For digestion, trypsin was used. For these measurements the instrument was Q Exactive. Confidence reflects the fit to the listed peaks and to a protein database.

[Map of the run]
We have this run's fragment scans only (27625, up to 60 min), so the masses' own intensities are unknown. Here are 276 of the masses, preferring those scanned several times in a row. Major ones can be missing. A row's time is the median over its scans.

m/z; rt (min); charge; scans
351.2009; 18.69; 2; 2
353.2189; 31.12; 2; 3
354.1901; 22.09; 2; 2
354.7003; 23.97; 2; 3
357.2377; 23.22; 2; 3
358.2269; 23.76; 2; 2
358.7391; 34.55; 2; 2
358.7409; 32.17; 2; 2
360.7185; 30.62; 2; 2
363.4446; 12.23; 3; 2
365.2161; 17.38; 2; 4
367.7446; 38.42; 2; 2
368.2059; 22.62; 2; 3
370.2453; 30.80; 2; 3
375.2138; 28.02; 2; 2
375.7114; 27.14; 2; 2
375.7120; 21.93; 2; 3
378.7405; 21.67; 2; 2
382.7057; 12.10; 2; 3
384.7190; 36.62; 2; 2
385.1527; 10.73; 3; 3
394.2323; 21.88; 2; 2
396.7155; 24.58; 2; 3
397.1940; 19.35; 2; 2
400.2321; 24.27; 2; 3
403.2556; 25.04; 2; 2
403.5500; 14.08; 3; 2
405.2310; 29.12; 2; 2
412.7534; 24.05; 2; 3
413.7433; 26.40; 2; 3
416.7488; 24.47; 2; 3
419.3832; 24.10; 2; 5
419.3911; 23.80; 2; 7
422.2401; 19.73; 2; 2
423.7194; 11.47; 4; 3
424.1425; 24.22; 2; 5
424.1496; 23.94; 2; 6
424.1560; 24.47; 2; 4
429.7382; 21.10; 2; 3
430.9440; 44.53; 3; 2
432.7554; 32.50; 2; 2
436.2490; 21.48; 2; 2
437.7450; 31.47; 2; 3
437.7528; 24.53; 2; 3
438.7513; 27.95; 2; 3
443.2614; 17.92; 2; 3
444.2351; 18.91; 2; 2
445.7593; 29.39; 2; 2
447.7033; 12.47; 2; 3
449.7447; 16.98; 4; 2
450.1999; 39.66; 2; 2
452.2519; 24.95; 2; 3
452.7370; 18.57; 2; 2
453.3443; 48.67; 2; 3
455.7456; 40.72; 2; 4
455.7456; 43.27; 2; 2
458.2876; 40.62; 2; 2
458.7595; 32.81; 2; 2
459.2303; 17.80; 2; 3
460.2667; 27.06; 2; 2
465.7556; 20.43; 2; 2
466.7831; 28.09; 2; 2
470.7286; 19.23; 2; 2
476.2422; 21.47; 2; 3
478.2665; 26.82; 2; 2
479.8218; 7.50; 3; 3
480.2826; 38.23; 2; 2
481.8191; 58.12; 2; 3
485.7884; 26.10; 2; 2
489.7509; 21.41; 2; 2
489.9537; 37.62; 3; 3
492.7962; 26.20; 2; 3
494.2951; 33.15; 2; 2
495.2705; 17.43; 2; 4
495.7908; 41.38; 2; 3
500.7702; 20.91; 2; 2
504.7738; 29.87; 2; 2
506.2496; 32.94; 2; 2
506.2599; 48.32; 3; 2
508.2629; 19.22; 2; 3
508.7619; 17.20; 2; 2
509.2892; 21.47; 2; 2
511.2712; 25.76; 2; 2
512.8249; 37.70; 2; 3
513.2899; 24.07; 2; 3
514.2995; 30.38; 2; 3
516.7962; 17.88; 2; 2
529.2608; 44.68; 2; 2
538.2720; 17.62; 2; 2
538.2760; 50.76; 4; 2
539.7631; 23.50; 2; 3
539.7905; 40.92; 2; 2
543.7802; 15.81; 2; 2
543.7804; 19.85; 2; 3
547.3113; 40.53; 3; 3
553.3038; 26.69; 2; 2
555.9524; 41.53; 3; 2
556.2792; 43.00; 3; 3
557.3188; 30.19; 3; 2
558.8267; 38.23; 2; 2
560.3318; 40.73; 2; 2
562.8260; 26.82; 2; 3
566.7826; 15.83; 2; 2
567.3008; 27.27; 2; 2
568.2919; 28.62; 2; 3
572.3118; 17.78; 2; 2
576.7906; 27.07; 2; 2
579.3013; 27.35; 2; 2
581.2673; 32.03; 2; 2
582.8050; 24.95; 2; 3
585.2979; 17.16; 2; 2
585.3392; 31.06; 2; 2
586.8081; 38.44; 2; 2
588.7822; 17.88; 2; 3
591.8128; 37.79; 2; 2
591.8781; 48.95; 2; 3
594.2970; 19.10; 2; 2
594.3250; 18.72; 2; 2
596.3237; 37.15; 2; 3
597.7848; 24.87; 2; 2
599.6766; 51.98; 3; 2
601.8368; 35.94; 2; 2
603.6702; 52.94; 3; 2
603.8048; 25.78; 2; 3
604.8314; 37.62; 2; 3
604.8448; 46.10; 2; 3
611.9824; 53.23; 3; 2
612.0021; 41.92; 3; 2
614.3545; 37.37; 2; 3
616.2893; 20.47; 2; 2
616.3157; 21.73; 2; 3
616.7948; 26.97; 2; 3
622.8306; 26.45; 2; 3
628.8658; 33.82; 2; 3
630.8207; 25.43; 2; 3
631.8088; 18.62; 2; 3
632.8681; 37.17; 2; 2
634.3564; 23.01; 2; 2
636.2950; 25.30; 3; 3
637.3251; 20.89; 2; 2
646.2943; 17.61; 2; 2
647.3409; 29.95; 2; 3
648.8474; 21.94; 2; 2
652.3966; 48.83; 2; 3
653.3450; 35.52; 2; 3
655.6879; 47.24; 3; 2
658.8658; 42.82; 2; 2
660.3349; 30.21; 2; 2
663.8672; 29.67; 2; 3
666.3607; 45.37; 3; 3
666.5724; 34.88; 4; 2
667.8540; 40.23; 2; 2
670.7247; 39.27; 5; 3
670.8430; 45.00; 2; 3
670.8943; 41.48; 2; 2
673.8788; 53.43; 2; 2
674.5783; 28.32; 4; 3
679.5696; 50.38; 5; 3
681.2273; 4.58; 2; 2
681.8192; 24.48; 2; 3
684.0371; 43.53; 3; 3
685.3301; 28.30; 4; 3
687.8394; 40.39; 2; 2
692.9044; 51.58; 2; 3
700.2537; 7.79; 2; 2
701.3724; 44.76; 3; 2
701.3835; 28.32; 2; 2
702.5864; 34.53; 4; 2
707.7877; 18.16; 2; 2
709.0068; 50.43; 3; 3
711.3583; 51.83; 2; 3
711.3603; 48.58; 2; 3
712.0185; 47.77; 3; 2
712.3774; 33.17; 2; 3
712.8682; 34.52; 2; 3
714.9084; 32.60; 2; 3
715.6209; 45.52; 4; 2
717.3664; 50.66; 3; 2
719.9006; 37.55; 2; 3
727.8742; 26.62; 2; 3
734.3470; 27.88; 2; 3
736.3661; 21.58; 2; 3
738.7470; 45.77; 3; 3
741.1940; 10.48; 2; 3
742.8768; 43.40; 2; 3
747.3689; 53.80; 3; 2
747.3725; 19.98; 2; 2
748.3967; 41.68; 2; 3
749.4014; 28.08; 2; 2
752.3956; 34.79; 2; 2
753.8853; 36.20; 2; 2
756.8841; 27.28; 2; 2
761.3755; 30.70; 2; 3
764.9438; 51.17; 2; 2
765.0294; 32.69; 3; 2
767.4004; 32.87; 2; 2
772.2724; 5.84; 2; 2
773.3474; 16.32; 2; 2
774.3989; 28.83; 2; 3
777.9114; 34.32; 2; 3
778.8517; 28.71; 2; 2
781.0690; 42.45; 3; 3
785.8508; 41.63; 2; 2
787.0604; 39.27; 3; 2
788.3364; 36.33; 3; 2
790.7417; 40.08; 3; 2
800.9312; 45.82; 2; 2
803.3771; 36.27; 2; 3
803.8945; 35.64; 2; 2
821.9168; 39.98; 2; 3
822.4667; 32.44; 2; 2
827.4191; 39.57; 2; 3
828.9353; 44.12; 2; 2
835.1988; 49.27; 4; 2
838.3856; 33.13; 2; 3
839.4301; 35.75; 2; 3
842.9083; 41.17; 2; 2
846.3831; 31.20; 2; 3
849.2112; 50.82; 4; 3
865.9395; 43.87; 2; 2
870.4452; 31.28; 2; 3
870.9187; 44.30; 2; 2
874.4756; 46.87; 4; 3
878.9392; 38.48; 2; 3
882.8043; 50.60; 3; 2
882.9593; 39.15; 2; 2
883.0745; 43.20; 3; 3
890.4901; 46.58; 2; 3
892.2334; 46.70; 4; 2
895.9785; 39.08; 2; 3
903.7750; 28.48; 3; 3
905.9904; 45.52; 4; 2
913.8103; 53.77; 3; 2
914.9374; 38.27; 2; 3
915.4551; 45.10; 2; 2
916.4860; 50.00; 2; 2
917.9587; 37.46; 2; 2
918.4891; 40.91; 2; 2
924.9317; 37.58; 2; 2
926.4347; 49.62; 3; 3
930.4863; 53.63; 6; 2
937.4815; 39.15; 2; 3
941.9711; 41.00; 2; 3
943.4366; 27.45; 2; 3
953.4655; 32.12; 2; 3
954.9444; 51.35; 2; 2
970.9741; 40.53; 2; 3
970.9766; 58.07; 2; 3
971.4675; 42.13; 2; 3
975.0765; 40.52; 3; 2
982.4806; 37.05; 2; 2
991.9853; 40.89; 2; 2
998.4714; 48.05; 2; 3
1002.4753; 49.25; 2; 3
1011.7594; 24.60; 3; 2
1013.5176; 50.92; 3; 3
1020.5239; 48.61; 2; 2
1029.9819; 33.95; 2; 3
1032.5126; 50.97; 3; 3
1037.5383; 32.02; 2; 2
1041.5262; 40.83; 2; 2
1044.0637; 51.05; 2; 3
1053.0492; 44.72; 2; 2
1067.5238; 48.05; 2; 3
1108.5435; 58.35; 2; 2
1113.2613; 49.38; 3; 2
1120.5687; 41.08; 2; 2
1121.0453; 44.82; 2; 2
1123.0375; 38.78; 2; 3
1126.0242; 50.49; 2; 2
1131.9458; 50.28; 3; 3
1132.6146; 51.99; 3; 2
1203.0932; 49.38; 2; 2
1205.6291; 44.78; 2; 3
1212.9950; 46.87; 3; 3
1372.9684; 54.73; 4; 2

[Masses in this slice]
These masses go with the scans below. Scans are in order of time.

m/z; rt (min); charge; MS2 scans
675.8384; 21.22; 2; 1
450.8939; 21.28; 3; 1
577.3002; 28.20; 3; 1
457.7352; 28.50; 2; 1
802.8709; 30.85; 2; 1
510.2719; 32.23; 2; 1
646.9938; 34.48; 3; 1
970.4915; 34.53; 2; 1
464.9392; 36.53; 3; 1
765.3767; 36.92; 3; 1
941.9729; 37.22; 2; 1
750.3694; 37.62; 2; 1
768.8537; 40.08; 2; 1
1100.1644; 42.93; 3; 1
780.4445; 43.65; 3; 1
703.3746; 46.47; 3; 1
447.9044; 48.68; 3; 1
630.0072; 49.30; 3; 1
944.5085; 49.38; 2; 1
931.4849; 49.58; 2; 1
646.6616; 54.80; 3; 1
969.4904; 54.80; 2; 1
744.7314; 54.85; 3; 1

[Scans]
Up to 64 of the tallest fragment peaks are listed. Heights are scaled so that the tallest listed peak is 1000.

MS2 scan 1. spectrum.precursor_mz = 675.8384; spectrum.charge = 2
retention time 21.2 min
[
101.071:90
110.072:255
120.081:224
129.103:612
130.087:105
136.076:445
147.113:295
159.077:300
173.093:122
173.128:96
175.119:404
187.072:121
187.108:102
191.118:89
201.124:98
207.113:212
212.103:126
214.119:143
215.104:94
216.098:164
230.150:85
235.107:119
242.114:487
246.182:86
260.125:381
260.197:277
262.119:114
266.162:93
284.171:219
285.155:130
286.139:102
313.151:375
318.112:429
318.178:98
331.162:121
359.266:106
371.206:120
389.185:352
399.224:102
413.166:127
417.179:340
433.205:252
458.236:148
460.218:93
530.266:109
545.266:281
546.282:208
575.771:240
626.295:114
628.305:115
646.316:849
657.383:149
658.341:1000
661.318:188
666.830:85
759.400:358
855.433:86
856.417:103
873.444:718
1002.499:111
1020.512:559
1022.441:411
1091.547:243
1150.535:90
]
Fragment matches:
- y1 +K, 147.11
- y2 +H, 284.17
- y3 +S, 371.21
- y4 +S, 458.24
- y5 +S, 545.27
- y6 +T, 646.32
- y7 +I, 759.40
- y8 +N, 873.44
- y9 +F, 1020.51
- y10 +A, 1091.55
- y10^2, 546.28
- b2 +TG, 159.08
- b3 +T, 260.13
- b4 +A, 331.16
- y1-18, 129.10
- y1-17, 130.09
- y2-18, 266.16
- y6-18, 628.31
- y8-18, 855.43
- y8-17, 856.42
- y9-18, 1002.50
- b3-18, 242.11
- b4-18, 313.15
- b5-18, 460.22
- parent-18^2, 666.83
- TA internal, 173.09
- FN internal, 262.12
- Imm-H, 110.07
- Imm-F, 120.08
Peptide candidates:
- TGTAFNITSSSHK, probability 99%

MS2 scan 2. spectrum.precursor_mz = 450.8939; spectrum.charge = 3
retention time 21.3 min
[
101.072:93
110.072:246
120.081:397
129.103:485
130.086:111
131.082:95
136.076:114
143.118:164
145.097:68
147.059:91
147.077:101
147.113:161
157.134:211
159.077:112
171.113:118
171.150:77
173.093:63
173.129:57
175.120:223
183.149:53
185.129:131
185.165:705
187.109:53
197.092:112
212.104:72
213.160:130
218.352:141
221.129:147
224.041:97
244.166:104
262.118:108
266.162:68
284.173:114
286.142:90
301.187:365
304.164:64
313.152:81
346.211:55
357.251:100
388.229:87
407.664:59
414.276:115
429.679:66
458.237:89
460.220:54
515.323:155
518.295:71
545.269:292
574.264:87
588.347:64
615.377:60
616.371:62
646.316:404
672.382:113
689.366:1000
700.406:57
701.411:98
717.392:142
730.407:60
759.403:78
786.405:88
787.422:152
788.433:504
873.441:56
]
Same neutral mass as scan 1, in a different charge state and at about the same time. Shared peaks include that scan's b2, y1, y2, y4, y5, y6, y7 and y8.
Fragment matches:
- y1 +K, 147.11
- y2 +H, 284.17
- y4 +SS, 458.24
- y5 +S, 545.27
- y6 +T, 646.32
- y7 +I, 759.40
- y8 +N, 873.44
- b2 +TG, 159.08
- y1-18, 129.10
- y1-17, 130.09
- y2-18, 266.16
- b4-18, 313.15
- b5-18, 460.22
- b6-18, 574.26
- a2, 131.08
- Imm-H, 110.07
- Imm-F, 120.08
Peptide candidates:
- TGTAFNITSSSHK, probability 99%
Probable second peptide in the scan: IVC(+71.04)TIGPK (2+, m/z 451.26): b2 213.16, y2 244.17, y3 301.19, y5 515.32, y6 689.37, y7 788.43

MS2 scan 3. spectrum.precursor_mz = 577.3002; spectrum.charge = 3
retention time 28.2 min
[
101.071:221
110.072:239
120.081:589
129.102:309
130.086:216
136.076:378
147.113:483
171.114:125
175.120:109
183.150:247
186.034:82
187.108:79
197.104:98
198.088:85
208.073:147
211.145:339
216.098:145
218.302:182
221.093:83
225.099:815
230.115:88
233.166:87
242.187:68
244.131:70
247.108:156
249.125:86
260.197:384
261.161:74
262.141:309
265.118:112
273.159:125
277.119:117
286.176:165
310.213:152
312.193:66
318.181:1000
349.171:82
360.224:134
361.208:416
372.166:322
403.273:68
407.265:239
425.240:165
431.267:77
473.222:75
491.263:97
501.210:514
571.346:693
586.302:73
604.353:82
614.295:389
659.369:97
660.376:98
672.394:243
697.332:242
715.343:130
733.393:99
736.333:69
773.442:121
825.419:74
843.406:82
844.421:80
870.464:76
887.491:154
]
Fragment matches:
- y1 +K, 147.11
- y2 +D, 262.14
- y3 +V, 361.21
- y5 +PI, 571.35
- y5^2, 286.18
- y6 +T, 672.39
- y7 +T, 773.44
- y8 +N, 887.49
- b2 +SH, 225.10
- b3 +F, 372.17
- b4 +E, 501.21
- b5 +L, 614.30
- b6 +T, 715.34
- b7 +Q, 843.41
- y1-18, 129.10
- y1-17, 130.09
- y2-18, 244.13
- y8-17, 870.46
- b6-18, 697.33
- b6-18^2, 349.17
- a2, 197.10
- a5, 586.30
- PI-28 internal, 183.15
- NT-18 internal, 198.09
- PI internal, 211.15
- NT internal, 216.10
- TQ internal, 230.12
- FE-28 internal, 249.13
- FE internal, 277.12
- PIV internal, 310.21
- TPI internal, 312.19
- PIVD internal, 425.24
- Imm-Q, 101.07
- Imm-H, 110.07
- Imm-F, 120.08
Peptide candidates:
- SHFELTQNTTPIVDK, probability 99%

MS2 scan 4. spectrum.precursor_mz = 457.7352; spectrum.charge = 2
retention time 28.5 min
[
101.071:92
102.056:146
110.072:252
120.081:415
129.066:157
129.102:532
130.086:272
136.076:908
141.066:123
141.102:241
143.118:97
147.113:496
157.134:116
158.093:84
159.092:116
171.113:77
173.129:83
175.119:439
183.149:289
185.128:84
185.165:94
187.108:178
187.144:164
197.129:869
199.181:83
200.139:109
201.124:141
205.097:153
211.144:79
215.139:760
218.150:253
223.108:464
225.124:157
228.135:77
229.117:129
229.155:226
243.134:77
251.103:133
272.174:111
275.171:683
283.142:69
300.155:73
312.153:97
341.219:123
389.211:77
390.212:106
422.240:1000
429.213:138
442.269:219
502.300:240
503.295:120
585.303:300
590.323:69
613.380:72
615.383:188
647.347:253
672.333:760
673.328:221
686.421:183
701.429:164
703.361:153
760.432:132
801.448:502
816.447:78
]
Fragment matches:
- y1 +K, 147.11
- y2 +A, 218.15
- y3 +G, 275.17
- y4 +F, 422.24
- y5 +Y, 585.30
- y6 +S, 672.33
- b2 +EL, 243.13
- y1-18, 129.10
- y1-17, 130.09
- y2-18, 200.14
- y2-17, 201.12
- b2-18, 225.12
- b3-18, 312.15
- a1, 102.06
- a2, 215.14
- GA-28 internal, 101.07
- GA internal, 129.07
- FG internal, 205.10
- SY-28 internal, 223.11
- SY internal, 251.10
- Imm-F, 120.08
- Imm-Y, 136.08
Peptide candidates:
- ELSYFGAK, probability 99%

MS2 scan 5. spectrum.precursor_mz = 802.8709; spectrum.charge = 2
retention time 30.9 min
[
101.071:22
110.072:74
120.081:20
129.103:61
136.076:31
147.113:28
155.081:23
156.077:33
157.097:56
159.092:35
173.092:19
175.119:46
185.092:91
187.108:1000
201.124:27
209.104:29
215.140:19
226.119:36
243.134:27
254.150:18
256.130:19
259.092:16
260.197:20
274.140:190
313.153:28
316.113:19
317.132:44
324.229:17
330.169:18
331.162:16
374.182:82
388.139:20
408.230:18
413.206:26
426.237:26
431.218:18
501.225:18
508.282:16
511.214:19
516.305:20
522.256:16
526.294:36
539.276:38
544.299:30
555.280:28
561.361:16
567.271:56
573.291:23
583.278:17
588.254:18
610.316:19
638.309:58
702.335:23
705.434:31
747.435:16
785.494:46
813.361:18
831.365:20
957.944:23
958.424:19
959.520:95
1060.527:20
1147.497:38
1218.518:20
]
Fragment matches:
- y2 +PA, 187.11
- y3 +S, 274.14
- b2 +AT, 173.09
- b4 +AS, 331.16
- b6 +LE, 573.29
- b7 +E, 702.34
- b8 +E, 831.37
- b12, 1218.52
- y3-18, 256.13
- b2-18, 155.08
- b3-18, 226.12
- b4-18, 313.15
- b5-18, 426.24
- b6-18, 555.28
- b8-18, 813.36
- SP-28 internal, 157.10
- SP internal, 185.09
- SL internal, 201.12
- LE-28 internal, 215.14
- LE internal, 243.13
- EE internal, 259.09
- SLE internal, 330.17
- EEE internal, 388.14
Peptide candidates:
- ATASLEEESNDALSPA, probability 99%

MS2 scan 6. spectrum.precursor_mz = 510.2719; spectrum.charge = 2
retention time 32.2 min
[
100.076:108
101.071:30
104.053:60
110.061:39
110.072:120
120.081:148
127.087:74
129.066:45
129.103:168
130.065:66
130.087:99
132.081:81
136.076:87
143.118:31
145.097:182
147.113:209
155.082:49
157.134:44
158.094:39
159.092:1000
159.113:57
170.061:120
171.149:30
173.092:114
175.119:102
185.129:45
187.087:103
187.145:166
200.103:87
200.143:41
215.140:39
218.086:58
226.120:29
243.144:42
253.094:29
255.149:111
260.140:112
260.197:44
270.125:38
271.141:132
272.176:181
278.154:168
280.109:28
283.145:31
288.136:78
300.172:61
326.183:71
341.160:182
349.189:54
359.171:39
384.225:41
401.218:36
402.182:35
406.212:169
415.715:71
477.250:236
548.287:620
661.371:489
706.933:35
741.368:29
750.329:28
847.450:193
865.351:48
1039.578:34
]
Fragment matches:
- y1 +K, 147.11
- y2 +M, 278.15
- y3 +A, 349.19
- y4 +G, 406.21
- y5 +A, 477.25
- y6 +A, 548.29
- y7 +L, 661.37
- y8 +W, 847.45
- b2 +AT, 173.09
- b3 +W, 359.17
- y1-18, 129.10
- y1-17, 130.09
- y2-18, 260.14
- y8-17^2, 415.72
- b2-18, 155.08
- b3-18, 341.16
- a2, 145.10
- AG-28 internal, 101.07
- AG internal, 129.07
- LA-28 internal, 157.13
- LA internal, 185.13
- AAG internal, 200.10
- TW-18 internal, 270.13
- AAGA internal, 271.14
- WL-28 internal, 272.18
- TW internal, 288.14
- WL internal, 300.17
- TWL internal, 401.22
- Imm-M, 104.05
- Imm-W, 159.09
Peptide candidates:
- ATWLAAGAMK, probability 99%

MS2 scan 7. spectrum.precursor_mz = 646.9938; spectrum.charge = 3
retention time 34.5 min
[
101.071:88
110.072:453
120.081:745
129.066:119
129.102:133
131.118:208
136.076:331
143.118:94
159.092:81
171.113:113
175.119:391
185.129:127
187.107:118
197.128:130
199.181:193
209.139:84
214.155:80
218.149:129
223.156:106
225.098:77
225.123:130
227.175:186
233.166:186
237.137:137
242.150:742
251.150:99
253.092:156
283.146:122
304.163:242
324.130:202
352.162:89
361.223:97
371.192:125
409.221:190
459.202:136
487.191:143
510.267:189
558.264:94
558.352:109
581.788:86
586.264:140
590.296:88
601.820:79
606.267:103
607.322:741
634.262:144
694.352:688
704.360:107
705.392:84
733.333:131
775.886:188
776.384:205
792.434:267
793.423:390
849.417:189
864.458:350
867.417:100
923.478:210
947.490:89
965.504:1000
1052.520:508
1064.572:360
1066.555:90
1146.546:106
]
Fragment matches:
- y1 +R, 175.12
- y3 +YA, 409.22
- y4 +T, 510.27
- y5 +P, 607.32
- y5^2, 304.16
- y6 +S, 694.35
- y7 +V, 793.42
- y8 +A, 864.46
- y9 +T, 965.50
- y10 +V, 1064.57
- y14^2, 775.89
- y15^2 +F, 849.42
- b2 +AG, 129.07
- b3 +L, 242.15
- y5-17, 590.30
- y9-18, 947.49
- a2, 101.07
- a3, 214.16
- GL-28 internal, 143.12
- GL internal, 171.11
- VS internal, 187.11
- HV-28 internal, 209.14
- DH-28 internal, 225.10
- HV internal, 237.14
- DH internal, 253.09
- ADH internal, 324.13
- DHV internal, 352.16
- YADH internal, 487.19
- Imm-H, 110.07
- Imm-F, 120.08
- Imm-Y, 136.08
- y14^2+i, 776.38
Peptide candidates:
- AGLFYADHVTAVSPTYAR, probability 99%

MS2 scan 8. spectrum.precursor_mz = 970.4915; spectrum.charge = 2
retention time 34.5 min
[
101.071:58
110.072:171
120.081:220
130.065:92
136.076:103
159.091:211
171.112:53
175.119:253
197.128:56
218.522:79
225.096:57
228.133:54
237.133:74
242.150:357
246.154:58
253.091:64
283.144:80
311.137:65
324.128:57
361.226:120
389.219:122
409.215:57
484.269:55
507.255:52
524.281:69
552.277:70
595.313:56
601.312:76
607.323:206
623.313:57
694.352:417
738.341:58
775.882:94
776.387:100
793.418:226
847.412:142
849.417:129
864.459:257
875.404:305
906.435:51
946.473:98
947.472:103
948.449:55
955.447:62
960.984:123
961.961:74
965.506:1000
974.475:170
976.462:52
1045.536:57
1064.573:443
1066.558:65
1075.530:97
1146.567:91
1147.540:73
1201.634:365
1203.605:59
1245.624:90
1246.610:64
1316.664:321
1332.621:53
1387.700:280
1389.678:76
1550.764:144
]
Fragment matches:
- y1 +R, 175.12
- y2 +A, 246.15
- y3 +Y, 409.22
- y5 +PT, 607.32
- y6 +S, 694.35
- y7 +V, 793.42
- y8 +A, 864.46
- y9 +T, 965.51
- y10 +V, 1064.57
- y11 +H, 1201.63
- y11^2, 601.31
- y12 +D, 1316.66
- y13 +A, 1387.70
- y14 +Y, 1550.76
- y14^2, 775.88
- y15^2 +F, 849.42
- b3 +AGL, 242.15
- b4 +F, 389.22
- b5 +Y, 552.28
- b6 +A, 623.31
- b7 +D, 738.34
- b8 +H, 875.40
- b9 +V, 974.48
- b10 +T, 1075.53
- b11 +A, 1146.57
- b12 +V, 1245.62
- b16^2, 847.41
- y7-17, 776.39
- y10-17^2, 524.28
- a2, 101.07
- a4, 361.23
- a9, 946.47
- parent-18^2, 960.98
- GL internal, 171.11
- DH-28 internal, 225.10
- HV internal, 237.13
- DH internal, 253.09
- FY-28 internal, 283.14
- FY internal, 311.14
- ADH internal, 324.13
- Imm-H, 110.07
- Imm-F, 120.08
- Imm-Y, 136.08
- a9+i, 947.47
Peptide candidates:
- AGLFYADHVTAVSPTYAR as its M+1 isotope, probability 99%

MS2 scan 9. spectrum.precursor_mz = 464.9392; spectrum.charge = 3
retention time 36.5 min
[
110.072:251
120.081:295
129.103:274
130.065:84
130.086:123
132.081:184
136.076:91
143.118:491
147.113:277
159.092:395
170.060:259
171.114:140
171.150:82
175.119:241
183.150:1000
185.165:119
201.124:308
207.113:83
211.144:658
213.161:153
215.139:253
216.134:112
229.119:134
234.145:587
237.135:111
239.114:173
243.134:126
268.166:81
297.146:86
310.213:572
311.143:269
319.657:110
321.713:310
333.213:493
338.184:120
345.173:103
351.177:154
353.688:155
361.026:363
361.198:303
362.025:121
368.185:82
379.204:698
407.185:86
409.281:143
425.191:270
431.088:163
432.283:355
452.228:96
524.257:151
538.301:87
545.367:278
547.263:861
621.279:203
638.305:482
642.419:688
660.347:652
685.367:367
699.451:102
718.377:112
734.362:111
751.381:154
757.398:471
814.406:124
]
Fragment matches:
- y1 +K, 147.11
- y2 +S, 234.15
- y3 +V, 333.21
- y4 +V, 432.28
- y5 +L, 545.37
- y6 +P, 642.42
- y6^2, 321.71
- b3 +WTH, 425.19
- b4 +V, 524.26
- b5 +N, 638.31
- b5^2, 319.66
- y1-18, 129.10
- y1-17, 130.09
- y2-18, 216.13
- b3-18, 407.19
- b5-17, 621.28
- b5-17^2, 311.14
- b6-17, 734.36
- PLV internal, 310.21
- THV internal, 338.18
- HVN internal, 351.18
- PLVV internal, 409.28
- THVN internal, 452.23
- Imm-H, 110.07
- Imm-W, 159.09
Peptide candidates:
- WTHVNIPLVVSK, probability 99%

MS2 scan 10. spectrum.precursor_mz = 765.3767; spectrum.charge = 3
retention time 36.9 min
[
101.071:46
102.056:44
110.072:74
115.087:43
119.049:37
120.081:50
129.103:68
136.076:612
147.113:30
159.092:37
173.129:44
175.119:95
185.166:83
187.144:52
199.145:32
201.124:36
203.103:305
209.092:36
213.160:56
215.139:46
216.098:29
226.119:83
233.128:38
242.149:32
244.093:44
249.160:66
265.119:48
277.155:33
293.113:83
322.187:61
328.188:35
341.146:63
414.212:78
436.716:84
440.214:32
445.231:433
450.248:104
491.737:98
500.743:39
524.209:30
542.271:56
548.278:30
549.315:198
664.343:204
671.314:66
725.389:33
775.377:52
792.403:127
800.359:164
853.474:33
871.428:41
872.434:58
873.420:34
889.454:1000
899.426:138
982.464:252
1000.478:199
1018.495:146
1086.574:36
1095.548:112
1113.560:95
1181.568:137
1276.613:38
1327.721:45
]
Fragment matches:
- y1 +R, 175.12
- y2 +F, 322.19
- y3 +Q, 450.25
- y4 +V, 549.32
- y5 +D, 664.34
- y6 +Q, 792.40
- y7 +P, 889.45
- y7^2, 445.23
- y8 +E, 1018.50
- y9 +Y, 1181.57
- b2 +LY, 277.16
- b3 +H, 414.21
- b4 +Q, 542.27
- b5 +E, 671.31
- b6 +E, 800.36
- b7 +V, 899.43
- b8 +T, 1000.48
- b8^2, 500.74
- b9 +L, 1113.56
- b10 +Y, 1276.61
- y6-17, 775.38
- y7-17, 872.43
- y7-17^2, 436.72
- b8-18, 982.46
- b8-18^2, 491.74
- b9-18, 1095.55
- b9-18^2, 548.28
- a2, 249.16
- a7, 871.43
- VT-28 internal, 173.13
- TL-28 internal, 187.14
- VT internal, 201.12
- TL internal, 215.14
- QD-28 internal, 216.10
- PQ internal, 226.12
- QD internal, 244.09
- YE-28 internal, 265.12
- YE internal, 293.11
- PQD internal, 341.15
- PQDV internal, 440.21
- HQEE internal, 524.21
- Imm-Q, 101.07
- Imm-E, 102.06
- Imm-H, 110.07
- Imm-F, 120.08
- Imm-Y, 136.08
Peptide candidates:
- LYHQEEVTLYEPQDVQFR, probability 99%

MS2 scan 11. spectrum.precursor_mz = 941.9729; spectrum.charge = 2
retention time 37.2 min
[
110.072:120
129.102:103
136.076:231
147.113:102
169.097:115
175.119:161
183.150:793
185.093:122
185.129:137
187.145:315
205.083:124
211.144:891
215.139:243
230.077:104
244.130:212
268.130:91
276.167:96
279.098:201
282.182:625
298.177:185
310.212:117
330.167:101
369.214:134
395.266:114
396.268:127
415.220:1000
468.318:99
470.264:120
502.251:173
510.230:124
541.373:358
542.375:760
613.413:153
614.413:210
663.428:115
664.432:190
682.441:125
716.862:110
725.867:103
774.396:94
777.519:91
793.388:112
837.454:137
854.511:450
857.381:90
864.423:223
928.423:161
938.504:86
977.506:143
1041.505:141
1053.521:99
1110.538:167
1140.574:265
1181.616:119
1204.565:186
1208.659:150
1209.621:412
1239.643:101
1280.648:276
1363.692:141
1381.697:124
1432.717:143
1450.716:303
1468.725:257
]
Fragment matches:
- y2 +AD, 205.08
- y4 +PL, 415.22
- y5 +S, 502.25
- b2 +TL, 215.14
- b3 +D, 330.17
- b8, 837.45
- b9 +T, 938.50
- b10 +D, 1053.52
- b11 +G, 1110.54
- b12 +V, 1209.62
- b13 +A, 1280.65
- b14 +T, 1381.70
- b15 +S, 1468.73
- b14-18, 1363.69
- b15-18, 1450.72
- b15-18^2, 725.87
- b16-18^2, 774.40
- a2, 187.15
- a12, 1181.62
- PLA internal, 282.18
- SPL internal, 298.18
- SPLA internal, 369.21
- Imm-H, 110.07
Peptide candidates:
- TLDTLGVHTDGVATSPLAD, probability 99%

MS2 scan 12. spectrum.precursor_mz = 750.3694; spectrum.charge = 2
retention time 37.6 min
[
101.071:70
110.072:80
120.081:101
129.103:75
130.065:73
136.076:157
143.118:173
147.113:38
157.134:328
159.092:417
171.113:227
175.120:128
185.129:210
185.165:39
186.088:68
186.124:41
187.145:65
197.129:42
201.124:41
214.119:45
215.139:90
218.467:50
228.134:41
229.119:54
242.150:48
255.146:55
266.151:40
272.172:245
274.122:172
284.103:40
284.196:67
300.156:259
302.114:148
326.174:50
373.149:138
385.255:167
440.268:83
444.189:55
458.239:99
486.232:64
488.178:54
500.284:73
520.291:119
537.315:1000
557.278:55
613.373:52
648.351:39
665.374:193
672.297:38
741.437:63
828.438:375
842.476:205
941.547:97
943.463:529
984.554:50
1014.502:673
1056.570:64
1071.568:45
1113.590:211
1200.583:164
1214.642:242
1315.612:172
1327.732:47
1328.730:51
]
Fragment matches:
- y1 +R, 175.12
- y2 +P, 272.17
- y5 +PPA, 537.32
- y6 +Q, 665.37
- y7 +Y, 828.44
- y8 +D, 943.46
- y9 +A, 1014.50
- y10 +W, 1200.58
- y11 +D, 1315.61
- b2 +AL, 185.13
- b3 +D, 300.16
- b4 +W, 486.23
- b5 +A, 557.28
- b6 +D, 672.30
- y2-17, 255.15
- y5-17, 520.29
- y6-17, 648.35
- a2, 157.13
- a4, 458.24
- LD-28 internal, 201.12
- LD internal, 229.12
- PPA internal, 266.15
- DW-28 internal, 274.12
- DW internal, 302.11
- DWA internal, 373.15
- DWAD internal, 488.18
- Imm-Q, 101.07
- Imm-Y, 136.08
- Imm-W, 159.09
Peptide candidates:
- ALDWADYQPPAPR, probability 99%

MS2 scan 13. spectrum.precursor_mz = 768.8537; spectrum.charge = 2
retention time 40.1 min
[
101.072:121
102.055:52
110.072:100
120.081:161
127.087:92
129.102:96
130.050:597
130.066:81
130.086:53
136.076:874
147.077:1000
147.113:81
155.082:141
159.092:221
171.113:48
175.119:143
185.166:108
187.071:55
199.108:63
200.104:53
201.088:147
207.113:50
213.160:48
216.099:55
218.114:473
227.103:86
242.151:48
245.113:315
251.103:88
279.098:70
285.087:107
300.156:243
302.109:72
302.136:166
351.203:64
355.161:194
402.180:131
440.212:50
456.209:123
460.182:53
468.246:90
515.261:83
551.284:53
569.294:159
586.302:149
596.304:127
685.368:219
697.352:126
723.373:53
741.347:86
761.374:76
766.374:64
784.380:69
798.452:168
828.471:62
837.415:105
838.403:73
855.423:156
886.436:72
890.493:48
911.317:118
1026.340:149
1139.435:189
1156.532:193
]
Fragment matches:
- y1 +Q, 147.08
- y2 +A, 218.11
- b2 +TP, 199.11
- b4 +EQ, 456.21
- b5 +L, 569.29
- b6 +Q, 697.35
- b7 +S, 784.38
- b8 +A, 855.42
- b10 +WD, 1156.53
- y1-17, 130.05
- y2-18, 200.10
- y2-17, 201.09
- b5-18, 551.28
- b7-18, 766.37
- b8-18, 837.42
- b8-17, 838.40
- a2, 171.11
- a3, 300.16
- QS internal, 216.10
- PE internal, 227.10
- QL internal, 242.15
- DY-28 internal, 251.10
- DY internal, 279.10
- PEQ internal, 355.16
- SAWD internal, 460.18
- PEQL internal, 468.25
- PEQLQ internal, 596.30
- Imm-Q, 101.07
- Imm-E, 102.06
- Imm-Y, 136.08
- Imm-W, 159.09
Peptide candidates:
- TPEQLQSAWDYAQ, probability 99%

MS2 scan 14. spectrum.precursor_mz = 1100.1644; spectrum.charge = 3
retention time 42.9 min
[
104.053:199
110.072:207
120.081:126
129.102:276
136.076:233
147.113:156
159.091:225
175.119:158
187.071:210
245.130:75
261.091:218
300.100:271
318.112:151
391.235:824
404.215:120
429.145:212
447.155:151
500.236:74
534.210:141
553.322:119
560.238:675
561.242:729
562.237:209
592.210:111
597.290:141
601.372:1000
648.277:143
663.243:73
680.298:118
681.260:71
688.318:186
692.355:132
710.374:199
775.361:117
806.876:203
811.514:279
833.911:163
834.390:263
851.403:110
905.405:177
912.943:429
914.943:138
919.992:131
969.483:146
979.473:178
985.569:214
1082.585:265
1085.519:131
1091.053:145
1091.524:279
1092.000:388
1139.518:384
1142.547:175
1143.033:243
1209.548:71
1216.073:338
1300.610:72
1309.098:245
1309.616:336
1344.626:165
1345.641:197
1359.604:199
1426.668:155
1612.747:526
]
Fragment matches:
- y1 +K, 147.11
- y3 +QE, 404.22
- y5 +ED, 648.28
- y7 +AW, 905.41
- y9 +PH, 1139.52
- y11 +GY, 1359.60
- y11^2, 680.30
- y14 +PGV, 1612.75
- y14^2, 806.88
- y19^2, 1085.52
- y20^2 +N, 1142.55
- y21^2 +F, 1216.07
- y22^2 +W, 1309.10
- y23^2 +A, 1344.63
- b2 +EG, 187.07
- b3 +M, 318.11
- b4 +E, 447.16
- b6 +YA, 681.26
- y1-18, 129.10
- y22-17^2, 1300.61
- b3-18, 300.10
- b4-18, 429.15
- b5-18, 592.21
- b6-18, 663.24
- Imm-M, 104.05
- Imm-H, 110.07
- Imm-F, 120.08
- Imm-Y, 136.08
- Imm-W, 159.09
Peptide candidates:
- EGMEYAWFNNVESKPGVGYPHAWEDQEK as its M+1 isotope, probability 99%

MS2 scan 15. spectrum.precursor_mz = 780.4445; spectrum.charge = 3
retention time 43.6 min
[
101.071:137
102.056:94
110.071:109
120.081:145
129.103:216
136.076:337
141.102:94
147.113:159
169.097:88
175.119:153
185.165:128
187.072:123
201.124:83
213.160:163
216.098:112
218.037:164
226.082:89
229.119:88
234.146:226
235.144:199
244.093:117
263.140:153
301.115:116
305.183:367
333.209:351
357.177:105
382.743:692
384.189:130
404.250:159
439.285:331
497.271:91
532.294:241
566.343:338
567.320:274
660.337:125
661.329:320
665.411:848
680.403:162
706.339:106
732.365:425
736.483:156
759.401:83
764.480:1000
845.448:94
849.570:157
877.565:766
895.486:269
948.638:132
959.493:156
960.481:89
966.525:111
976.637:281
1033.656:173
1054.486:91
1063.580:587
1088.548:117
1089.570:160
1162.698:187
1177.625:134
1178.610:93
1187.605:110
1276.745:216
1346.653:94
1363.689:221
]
Fragment matches:
- y1 +K, 147.11
- y2 +S, 234.15
- y3 +A, 305.18
- y4 +V, 404.25
- y5 +Y, 567.32
- y6 +I, 680.40
- y8 +SQ, 895.49
- y9 +A, 966.53
- y10 +P, 1063.58
- y10^2, 532.29
- y11 +N, 1177.63
- y13 +GE, 1363.69
- b6, 566.34
- b7 +V, 665.41
- b7^2, 333.21
- b8 +V, 764.48
- b8^2, 382.74
- b9 +L, 877.57
- b9^2, 439.29
- b10 +V, 976.64
- b11 +G, 1033.66
- b12 +E, 1162.70
- b13 +N, 1276.75
- y1-18, 129.10
- y13-17, 1346.65
- a8, 736.48
- a9, 849.57
- a10, 948.64
- AP-28 internal, 141.10
- AP internal, 169.10
- VL-28 internal, 185.17
- GE internal, 187.07
- VL internal, 213.16
- SQ internal, 216.10
- EN-18 internal, 226.08
- EN internal, 244.09
- GEN internal, 301.12
- PASQ internal, 384.19
- PASQI internal, 497.27
- PASQIY internal, 660.34
- Imm-Q, 101.07
- Imm-E, 102.06
- Imm-Y, 136.08
Peptide candidates:
- RAPGLAVVLVGENPASQIYVASK, probability 99%
Probable second peptide in the scan: YVESQVYQGVVENLASEQAAR (3+, m/z 780.73): y1 175.12, b2 263.14, y6 661.33, b6 706.34, y7 732.37, y8 845.45, y9 959.49, b9 1054.49, y11 1187.61

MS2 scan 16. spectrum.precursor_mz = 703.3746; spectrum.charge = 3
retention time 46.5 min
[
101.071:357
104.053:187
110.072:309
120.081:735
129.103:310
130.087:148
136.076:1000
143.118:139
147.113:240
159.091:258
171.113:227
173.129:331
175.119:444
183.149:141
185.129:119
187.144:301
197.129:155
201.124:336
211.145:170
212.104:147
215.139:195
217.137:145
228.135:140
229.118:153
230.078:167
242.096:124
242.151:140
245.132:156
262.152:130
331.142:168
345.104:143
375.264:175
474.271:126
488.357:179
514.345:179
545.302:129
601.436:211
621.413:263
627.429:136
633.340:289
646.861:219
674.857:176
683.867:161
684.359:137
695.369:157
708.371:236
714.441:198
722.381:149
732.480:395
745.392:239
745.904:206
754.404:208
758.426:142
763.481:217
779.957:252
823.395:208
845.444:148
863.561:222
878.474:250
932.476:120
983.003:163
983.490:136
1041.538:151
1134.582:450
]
Fragment matches:
- y1 +R, 175.12
- y4 +GIE, 474.27
- y5 +A, 545.30
- y6 +Y, 708.37
- y7 +D, 823.40
- y10 +PTL, 1134.58
- b3 +MAQ, 331.14
- AGI internal, 242.15
- Imm-Q, 101.07
- Imm-M, 104.05
- Imm-Y, 136.08
Peptide candidates:
- MAQVLSTIQPTLDYAGIER as its M+2 isotope, probability 90%

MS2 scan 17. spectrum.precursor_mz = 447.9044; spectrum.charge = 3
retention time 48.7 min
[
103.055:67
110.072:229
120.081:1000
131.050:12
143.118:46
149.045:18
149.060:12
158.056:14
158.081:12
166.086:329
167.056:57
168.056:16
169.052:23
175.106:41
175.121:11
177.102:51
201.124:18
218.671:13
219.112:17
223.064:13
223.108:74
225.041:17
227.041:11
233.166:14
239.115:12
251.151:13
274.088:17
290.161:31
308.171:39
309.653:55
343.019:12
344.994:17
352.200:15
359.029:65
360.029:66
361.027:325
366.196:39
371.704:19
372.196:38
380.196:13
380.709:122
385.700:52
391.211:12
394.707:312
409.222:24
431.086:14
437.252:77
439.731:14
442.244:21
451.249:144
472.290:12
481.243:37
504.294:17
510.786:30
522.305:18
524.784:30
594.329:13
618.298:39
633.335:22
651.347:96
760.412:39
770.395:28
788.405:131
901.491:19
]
Fragment matches:
- y1 +F, 166.09
- y2 +G, 223.11
- b3 +GIH, 308.17
- b4 +T, 409.22
- b5 +L, 522.31
- b6 +E, 651.35
- b7 +H, 788.41
- b7^2, 394.71
- b8 +L, 901.49
- b8^2, 451.25
- b9^2 +F, 524.78
- b3-18, 290.16
- b4-18, 391.21
- b5-18, 504.29
- b6-18, 633.34
- b7-18, 770.40
- b7-18^2, 385.70
- b8-18^2, 442.24
- a2, 143.12
- a7, 760.41
- FA internal, 219.11
- HT internal, 239.12
- IH internal, 251.15
- IHT internal, 352.20
- LEH internal, 380.20
- HTLE internal, 481.24
- Imm-H, 110.07
- Imm-F, 120.08
Peptide candidates:
- GIHTLEHLFAGF, probability 99%

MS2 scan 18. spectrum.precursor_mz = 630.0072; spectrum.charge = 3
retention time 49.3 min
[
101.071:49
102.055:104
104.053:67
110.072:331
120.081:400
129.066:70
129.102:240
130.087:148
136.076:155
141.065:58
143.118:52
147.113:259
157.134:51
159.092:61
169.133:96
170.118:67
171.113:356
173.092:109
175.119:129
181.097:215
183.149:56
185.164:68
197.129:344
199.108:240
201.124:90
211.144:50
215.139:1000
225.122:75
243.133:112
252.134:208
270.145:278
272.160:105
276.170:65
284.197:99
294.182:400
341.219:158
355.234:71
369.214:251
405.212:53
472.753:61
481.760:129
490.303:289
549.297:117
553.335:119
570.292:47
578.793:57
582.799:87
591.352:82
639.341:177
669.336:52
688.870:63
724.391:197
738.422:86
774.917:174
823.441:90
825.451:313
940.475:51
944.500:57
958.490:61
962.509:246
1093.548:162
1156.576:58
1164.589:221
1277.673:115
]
Fragment matches:
- y1 +K, 147.11
- y2 +F, 294.18
- y3^2 +V, 197.13
- y4 +P, 490.30
- y5 +T, 591.35
- y6 +F, 738.42
- y7 +S, 825.45
- y8 +H, 962.51
- y8^2, 481.76
- y9 +M, 1093.55
- y10 +A, 1164.59
- y10^2, 582.80
- y11 +I, 1277.67
- y11^2, 639.34
- y12^2 +V, 688.87
- y13^2 +A, 724.39
- y14^2 +T, 774.92
- y15^2 +P, 823.44
- y15^3, 549.30
- b2 +EL, 243.13
- y1-18, 129.10
- y1-17, 130.09
- y2-18, 276.17
- y8-18, 944.50
- y8-18^2, 472.75
- b2-18, 225.12
- a1, 102.06
- a2, 215.14
- AV-28 internal, 143.12
- AV internal, 171.11
- TA internal, 173.09
- PT-18 internal, 181.10
- LP-28 internal, 183.15
- PT internal, 199.11
- LP internal, 211.14
- PTA-18 internal, 252.13
- PTA internal, 270.15
- TAV internal, 272.16
- AVI internal, 284.20
- AVIA internal, 355.23
- PTAV internal, 369.21
- PTAVIA internal, 553.34
- Imm-M, 104.05
- Imm-H, 110.07
- Imm-F, 120.08
Peptide candidates:
- ELPTAVIAMHSFTPVFK, probability 99%

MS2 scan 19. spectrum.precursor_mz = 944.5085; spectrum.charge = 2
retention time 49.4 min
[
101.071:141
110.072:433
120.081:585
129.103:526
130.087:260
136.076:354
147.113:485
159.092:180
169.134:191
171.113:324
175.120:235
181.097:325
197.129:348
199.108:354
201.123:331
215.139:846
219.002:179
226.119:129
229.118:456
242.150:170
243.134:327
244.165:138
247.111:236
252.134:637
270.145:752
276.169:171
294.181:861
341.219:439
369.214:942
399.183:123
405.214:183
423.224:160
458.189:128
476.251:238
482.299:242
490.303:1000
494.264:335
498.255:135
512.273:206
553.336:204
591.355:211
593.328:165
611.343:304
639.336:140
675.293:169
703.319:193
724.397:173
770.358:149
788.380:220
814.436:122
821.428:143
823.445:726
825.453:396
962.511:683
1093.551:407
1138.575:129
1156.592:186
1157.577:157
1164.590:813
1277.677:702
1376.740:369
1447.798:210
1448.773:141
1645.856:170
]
Same neutral mass as scan 18, in a different charge state and at about the same time. The peaks in common include that scan's y7, y8, y9, y10, y11, y11^2, y13^2 and y15^2.
Fragment matches:
- y1 +K, 147.11
- y2 +F, 294.18
- y4 +PV, 490.30
- y5 +T, 591.36
- y7 +SF, 825.45
- y8 +H, 962.51
- y9 +M, 1093.55
- y10 +A, 1164.59
- y11 +I, 1277.68
- y11^2, 639.34
- y12 +V, 1376.74
- y13^2 +A, 724.40
- y15^2 +PT, 823.45
- b2 +EL, 243.13
- b5 +PTA, 512.27
- b6 +V, 611.34
- y1-18, 129.10
- y1-17, 130.09
- y2-18, 276.17
- y15-18^2, 814.44
- b4-18, 423.22
- b5-18, 494.26
- b6-18, 593.33
- a2, 215.14
- PV-28 internal, 169.13
- AV internal, 171.11
- PT-18 internal, 181.10
- PV internal, 197.13
- PT internal, 199.11
- PTA-18 internal, 252.13
- PTA internal, 270.15
- PTAV internal, 369.21
- PTAVI internal, 482.30
- PTAVIA internal, 553.34
- Imm-H, 110.07
- Imm-F, 120.08
Peptide candidates:
- ELPTAVIAMHSFTPVFK, probability 99%

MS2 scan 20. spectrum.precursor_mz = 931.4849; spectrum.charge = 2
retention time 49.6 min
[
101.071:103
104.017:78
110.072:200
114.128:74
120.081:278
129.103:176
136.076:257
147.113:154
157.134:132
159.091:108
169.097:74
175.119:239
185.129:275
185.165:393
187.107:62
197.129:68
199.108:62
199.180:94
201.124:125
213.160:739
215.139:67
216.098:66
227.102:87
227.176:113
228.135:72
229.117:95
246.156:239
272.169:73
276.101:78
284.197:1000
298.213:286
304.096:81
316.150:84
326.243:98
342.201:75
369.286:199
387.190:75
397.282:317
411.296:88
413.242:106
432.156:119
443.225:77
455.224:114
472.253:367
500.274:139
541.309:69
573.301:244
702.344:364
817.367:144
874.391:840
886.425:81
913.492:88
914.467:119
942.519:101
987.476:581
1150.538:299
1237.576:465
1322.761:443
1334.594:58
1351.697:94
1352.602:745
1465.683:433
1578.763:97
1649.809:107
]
Fragment matches:
- y1 +R, 175.12
- y2 +A, 246.16
- y4 +PE, 472.25
- y5 +T, 573.30
- y6 +E, 702.34
- y7 +D, 817.37
- y8 +G, 874.39
- y9 +L, 987.48
- y10 +Y, 1150.54
- y11 +S, 1237.58
- y12 +D, 1352.60
- y13 +L, 1465.68
- y14 +L, 1578.76
- y15 +A, 1649.81
- b2 +VL, 213.16
- b3 +A, 284.20
- b4 +L, 397.28
- y4-17, 455.22
- y12-18, 1334.59
- a2, 185.17
- a4, 369.29
- LA-28 internal, 157.13
- LA internal, 185.13
- TP internal, 199.11
- LL-28 internal, 199.18
- LD-28 internal, 201.12
- PE internal, 227.10
- LL internal, 227.18
- LD internal, 229.12
- LAL internal, 298.21
- LDS internal, 316.15
- LLD internal, 342.20
- LALL internal, 411.30
- ALLD internal, 413.24
- Imm-Y, 136.08
Peptide candidates:
- VLALLDSYLGDETPEAR, probability 99%

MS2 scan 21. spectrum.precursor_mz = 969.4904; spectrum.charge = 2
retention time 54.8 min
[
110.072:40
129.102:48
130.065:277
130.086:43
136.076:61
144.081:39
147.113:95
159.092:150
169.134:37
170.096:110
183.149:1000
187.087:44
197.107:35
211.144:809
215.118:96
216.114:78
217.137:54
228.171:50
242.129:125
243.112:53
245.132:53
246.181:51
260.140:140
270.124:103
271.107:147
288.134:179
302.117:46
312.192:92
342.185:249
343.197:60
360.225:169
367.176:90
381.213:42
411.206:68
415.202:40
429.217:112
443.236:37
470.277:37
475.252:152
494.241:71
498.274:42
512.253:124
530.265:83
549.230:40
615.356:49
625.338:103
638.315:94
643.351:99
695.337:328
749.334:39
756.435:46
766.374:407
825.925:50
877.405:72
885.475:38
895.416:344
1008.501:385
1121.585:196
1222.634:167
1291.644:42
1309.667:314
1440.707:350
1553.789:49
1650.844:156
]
Fragment matches:
- y1 +K, 147.11
- y2 +V, 246.18
- y3 +N, 360.23
- y4 +D, 475.25
- y5 +Y, 638.32
- y6 +G, 695.34
- y7 +A, 766.37
- y8 +E, 895.42
- y9 +L, 1008.50
- y10 +L, 1121.59
- y11 +T, 1222.63
- y12 +S, 1309.67
- y13 +M, 1440.71
- y14 +I, 1553.79
- y15 +P, 1650.84
- y15^2, 825.93
- b2 +WT, 288.13
- b4 +PI, 498.27
- y1-18, 129.10
- y1-17, 130.09
- y2-18, 228.17
- y3-17, 343.20
- y8-18, 877.41
- y12-18, 1291.64
- b2-18, 270.12
- b3-18, 367.18
- a2, 260.14
- a4, 470.28
- PI-28 internal, 183.15
- PI internal, 211.14
- IM-28 internal, 217.14
- IM internal, 245.13
- TPI internal, 312.19
- PIM internal, 342.19
- PIMS internal, 429.22
- TPIM internal, 443.24
- PIMST internal, 530.27
- PIMSTL internal, 643.35
- Imm-Y, 136.08
- Imm-W, 159.09
Peptide candidates:
- WTPIMSTLLEAGYDNVK, probability 99%

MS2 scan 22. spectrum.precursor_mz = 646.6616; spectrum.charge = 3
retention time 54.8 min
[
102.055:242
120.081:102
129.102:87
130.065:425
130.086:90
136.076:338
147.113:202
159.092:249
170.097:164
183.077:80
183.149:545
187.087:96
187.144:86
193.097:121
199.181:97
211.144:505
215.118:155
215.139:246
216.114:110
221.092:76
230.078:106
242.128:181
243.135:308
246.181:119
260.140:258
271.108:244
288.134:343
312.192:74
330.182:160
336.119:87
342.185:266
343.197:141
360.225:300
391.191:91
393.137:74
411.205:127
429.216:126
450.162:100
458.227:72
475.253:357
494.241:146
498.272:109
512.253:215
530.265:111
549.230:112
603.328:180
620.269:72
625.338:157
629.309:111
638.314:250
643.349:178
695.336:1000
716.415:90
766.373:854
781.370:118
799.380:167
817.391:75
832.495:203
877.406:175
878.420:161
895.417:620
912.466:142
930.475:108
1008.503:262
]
Same neutral mass as scan 21, at another charge and at about the same time. Recurring here: scan 21's y2, y3, y4, y5, y6, y7, y8 and y9.
Fragment matches:
- y1 +K, 147.11
- y2 +V, 246.18
- y3 +N, 360.23
- y4 +D, 475.25
- y5 +Y, 638.31
- y6 +G, 695.34
- y7 +A, 766.37
- y8 +E, 895.42
- y9 +L, 1008.50
- b2 +WT, 288.13
- b4 +PI, 498.27
- b5 +M, 629.31
- b7 +ST, 817.39
- b8 +L, 930.48
- y1-18, 129.10
- y1-17, 130.09
- y3-17, 343.20
- y4-17, 458.23
- y8-18, 877.41
- b7-18, 799.38
- b8-18, 912.47
- a2, 260.14
- PI-28 internal, 183.15
- TL-28 internal, 187.14
- GY-28 internal, 193.10
- PI internal, 211.14
- TL internal, 215.14
- GY internal, 221.09
- DN internal, 230.08
- LE internal, 243.14
- TPI internal, 312.19
- GYD internal, 336.12
- PIM internal, 342.19
- PIMS internal, 429.22
- GYDN internal, 450.16
- PIMST internal, 530.27
- PIMSTL internal, 643.35
- Imm-E, 102.06
- Imm-Y, 136.08
- Imm-W, 159.09
Peptide candidates:
- WTPIMSTLLEAGYDNVK, probability 99%

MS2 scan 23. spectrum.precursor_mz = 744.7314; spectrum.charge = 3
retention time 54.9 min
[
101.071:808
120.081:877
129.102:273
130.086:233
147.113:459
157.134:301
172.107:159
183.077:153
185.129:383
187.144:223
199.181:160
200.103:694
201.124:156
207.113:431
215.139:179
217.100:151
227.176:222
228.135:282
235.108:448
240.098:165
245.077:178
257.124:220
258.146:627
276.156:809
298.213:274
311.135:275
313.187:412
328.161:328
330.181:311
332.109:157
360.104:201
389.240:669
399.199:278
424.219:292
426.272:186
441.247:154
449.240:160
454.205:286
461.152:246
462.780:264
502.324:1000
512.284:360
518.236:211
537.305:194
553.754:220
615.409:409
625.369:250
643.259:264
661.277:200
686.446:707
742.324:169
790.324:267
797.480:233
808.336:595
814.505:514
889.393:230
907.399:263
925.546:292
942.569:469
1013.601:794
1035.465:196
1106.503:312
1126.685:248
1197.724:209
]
Fragment matches:
- y1 +K, 147.11
- y2 +E, 276.16
- y3 +I, 389.24
- y4 +L, 502.32
- y5 +I, 615.41
- y6 +A, 686.45
- y7 +Q, 814.51
- y8 +Q, 942.57
- y9 +A, 1013.60
- y10 +L, 1126.69
- y11 +A, 1197.72
- b2 +FS, 235.11
- b4 +LT, 449.24
- b7 +DDE, 808.34
- b8 +V, 907.40
- b9 +Q, 1035.47
- b10 +A, 1106.50
- y1-18, 129.10
- y1-17, 130.09
- y2-18, 258.15
- y7-17, 797.48
- y8-17, 925.55
- y8-18^2, 462.78
- b2-18, 217.10
- b3-18, 330.18
- b7-18, 790.32
- b8-18, 889.39
- a2, 207.11
- AL-28 internal, 157.13
- QA-28 internal, 172.11
- AL internal, 185.13
- LT-28 internal, 187.14
- IL-28 internal, 199.18
- QA internal, 200.10
- SL internal, 201.12
- LT internal, 215.14
- IL internal, 227.18
- VQ internal, 228.14
- DE internal, 245.08
- QQ internal, 257.12
- AIL internal, 298.21
- QAL internal, 313.19
- AQQ internal, 328.16
- TDD internal, 332.11
- DDE internal, 360.10
- AQQA internal, 399.20
- QAIL internal, 426.27
- LAQQ internal, 441.25
- TDDE internal, 461.15
- Imm-Q, 101.07
- Imm-F, 120.08
Peptide candidates:
- FSLTDDEVQALAQQAILIEK, probability 99%

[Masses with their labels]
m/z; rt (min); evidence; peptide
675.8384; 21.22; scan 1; TGTAFNITSSSHK
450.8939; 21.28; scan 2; TGTAFNITSSSHK
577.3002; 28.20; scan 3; SHFELTQNTTPIVDK
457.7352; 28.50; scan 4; ELSYFGAK
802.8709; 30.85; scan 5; ATASLEEESNDALSPA
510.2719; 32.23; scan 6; ATWLAAGAMK
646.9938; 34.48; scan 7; AGLFYADHVTAVSPTYAR
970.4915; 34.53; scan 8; AGLFYADHVTAVSPTYAR as its M+1 isotope
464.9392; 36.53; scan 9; WTHVNIPLVVSK
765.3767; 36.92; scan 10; LYHQEEVTLYEPQDVQFR
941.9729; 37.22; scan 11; TLDTLGVHTDGVATSPLAD
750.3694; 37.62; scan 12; ALDWADYQPPAPR
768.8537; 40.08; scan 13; TPEQLQSAWDYAQ
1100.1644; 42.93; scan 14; EGMEYAWFNNVESKPGVGYPHAWEDQEK as its M+1 isotope
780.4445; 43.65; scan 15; RAPGLAVVLVGENPASQIYVASK
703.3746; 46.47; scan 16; MAQVLSTIQPTLDYAGIER as its M+2 isotope
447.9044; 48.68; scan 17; GIHTLEHLFAGF
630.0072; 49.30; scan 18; ELPTAVIAMHSFTPVFK
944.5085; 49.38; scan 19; ELPTAVIAMHSFTPVFK
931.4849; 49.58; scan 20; VLALLDSYLGDETPEAR
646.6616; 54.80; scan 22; WTPIMSTLLEAGYDNVK
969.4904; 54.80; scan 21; WTPIMSTLLEAGYDNVK
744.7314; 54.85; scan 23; FSLTDDEVQALAQQAILIEK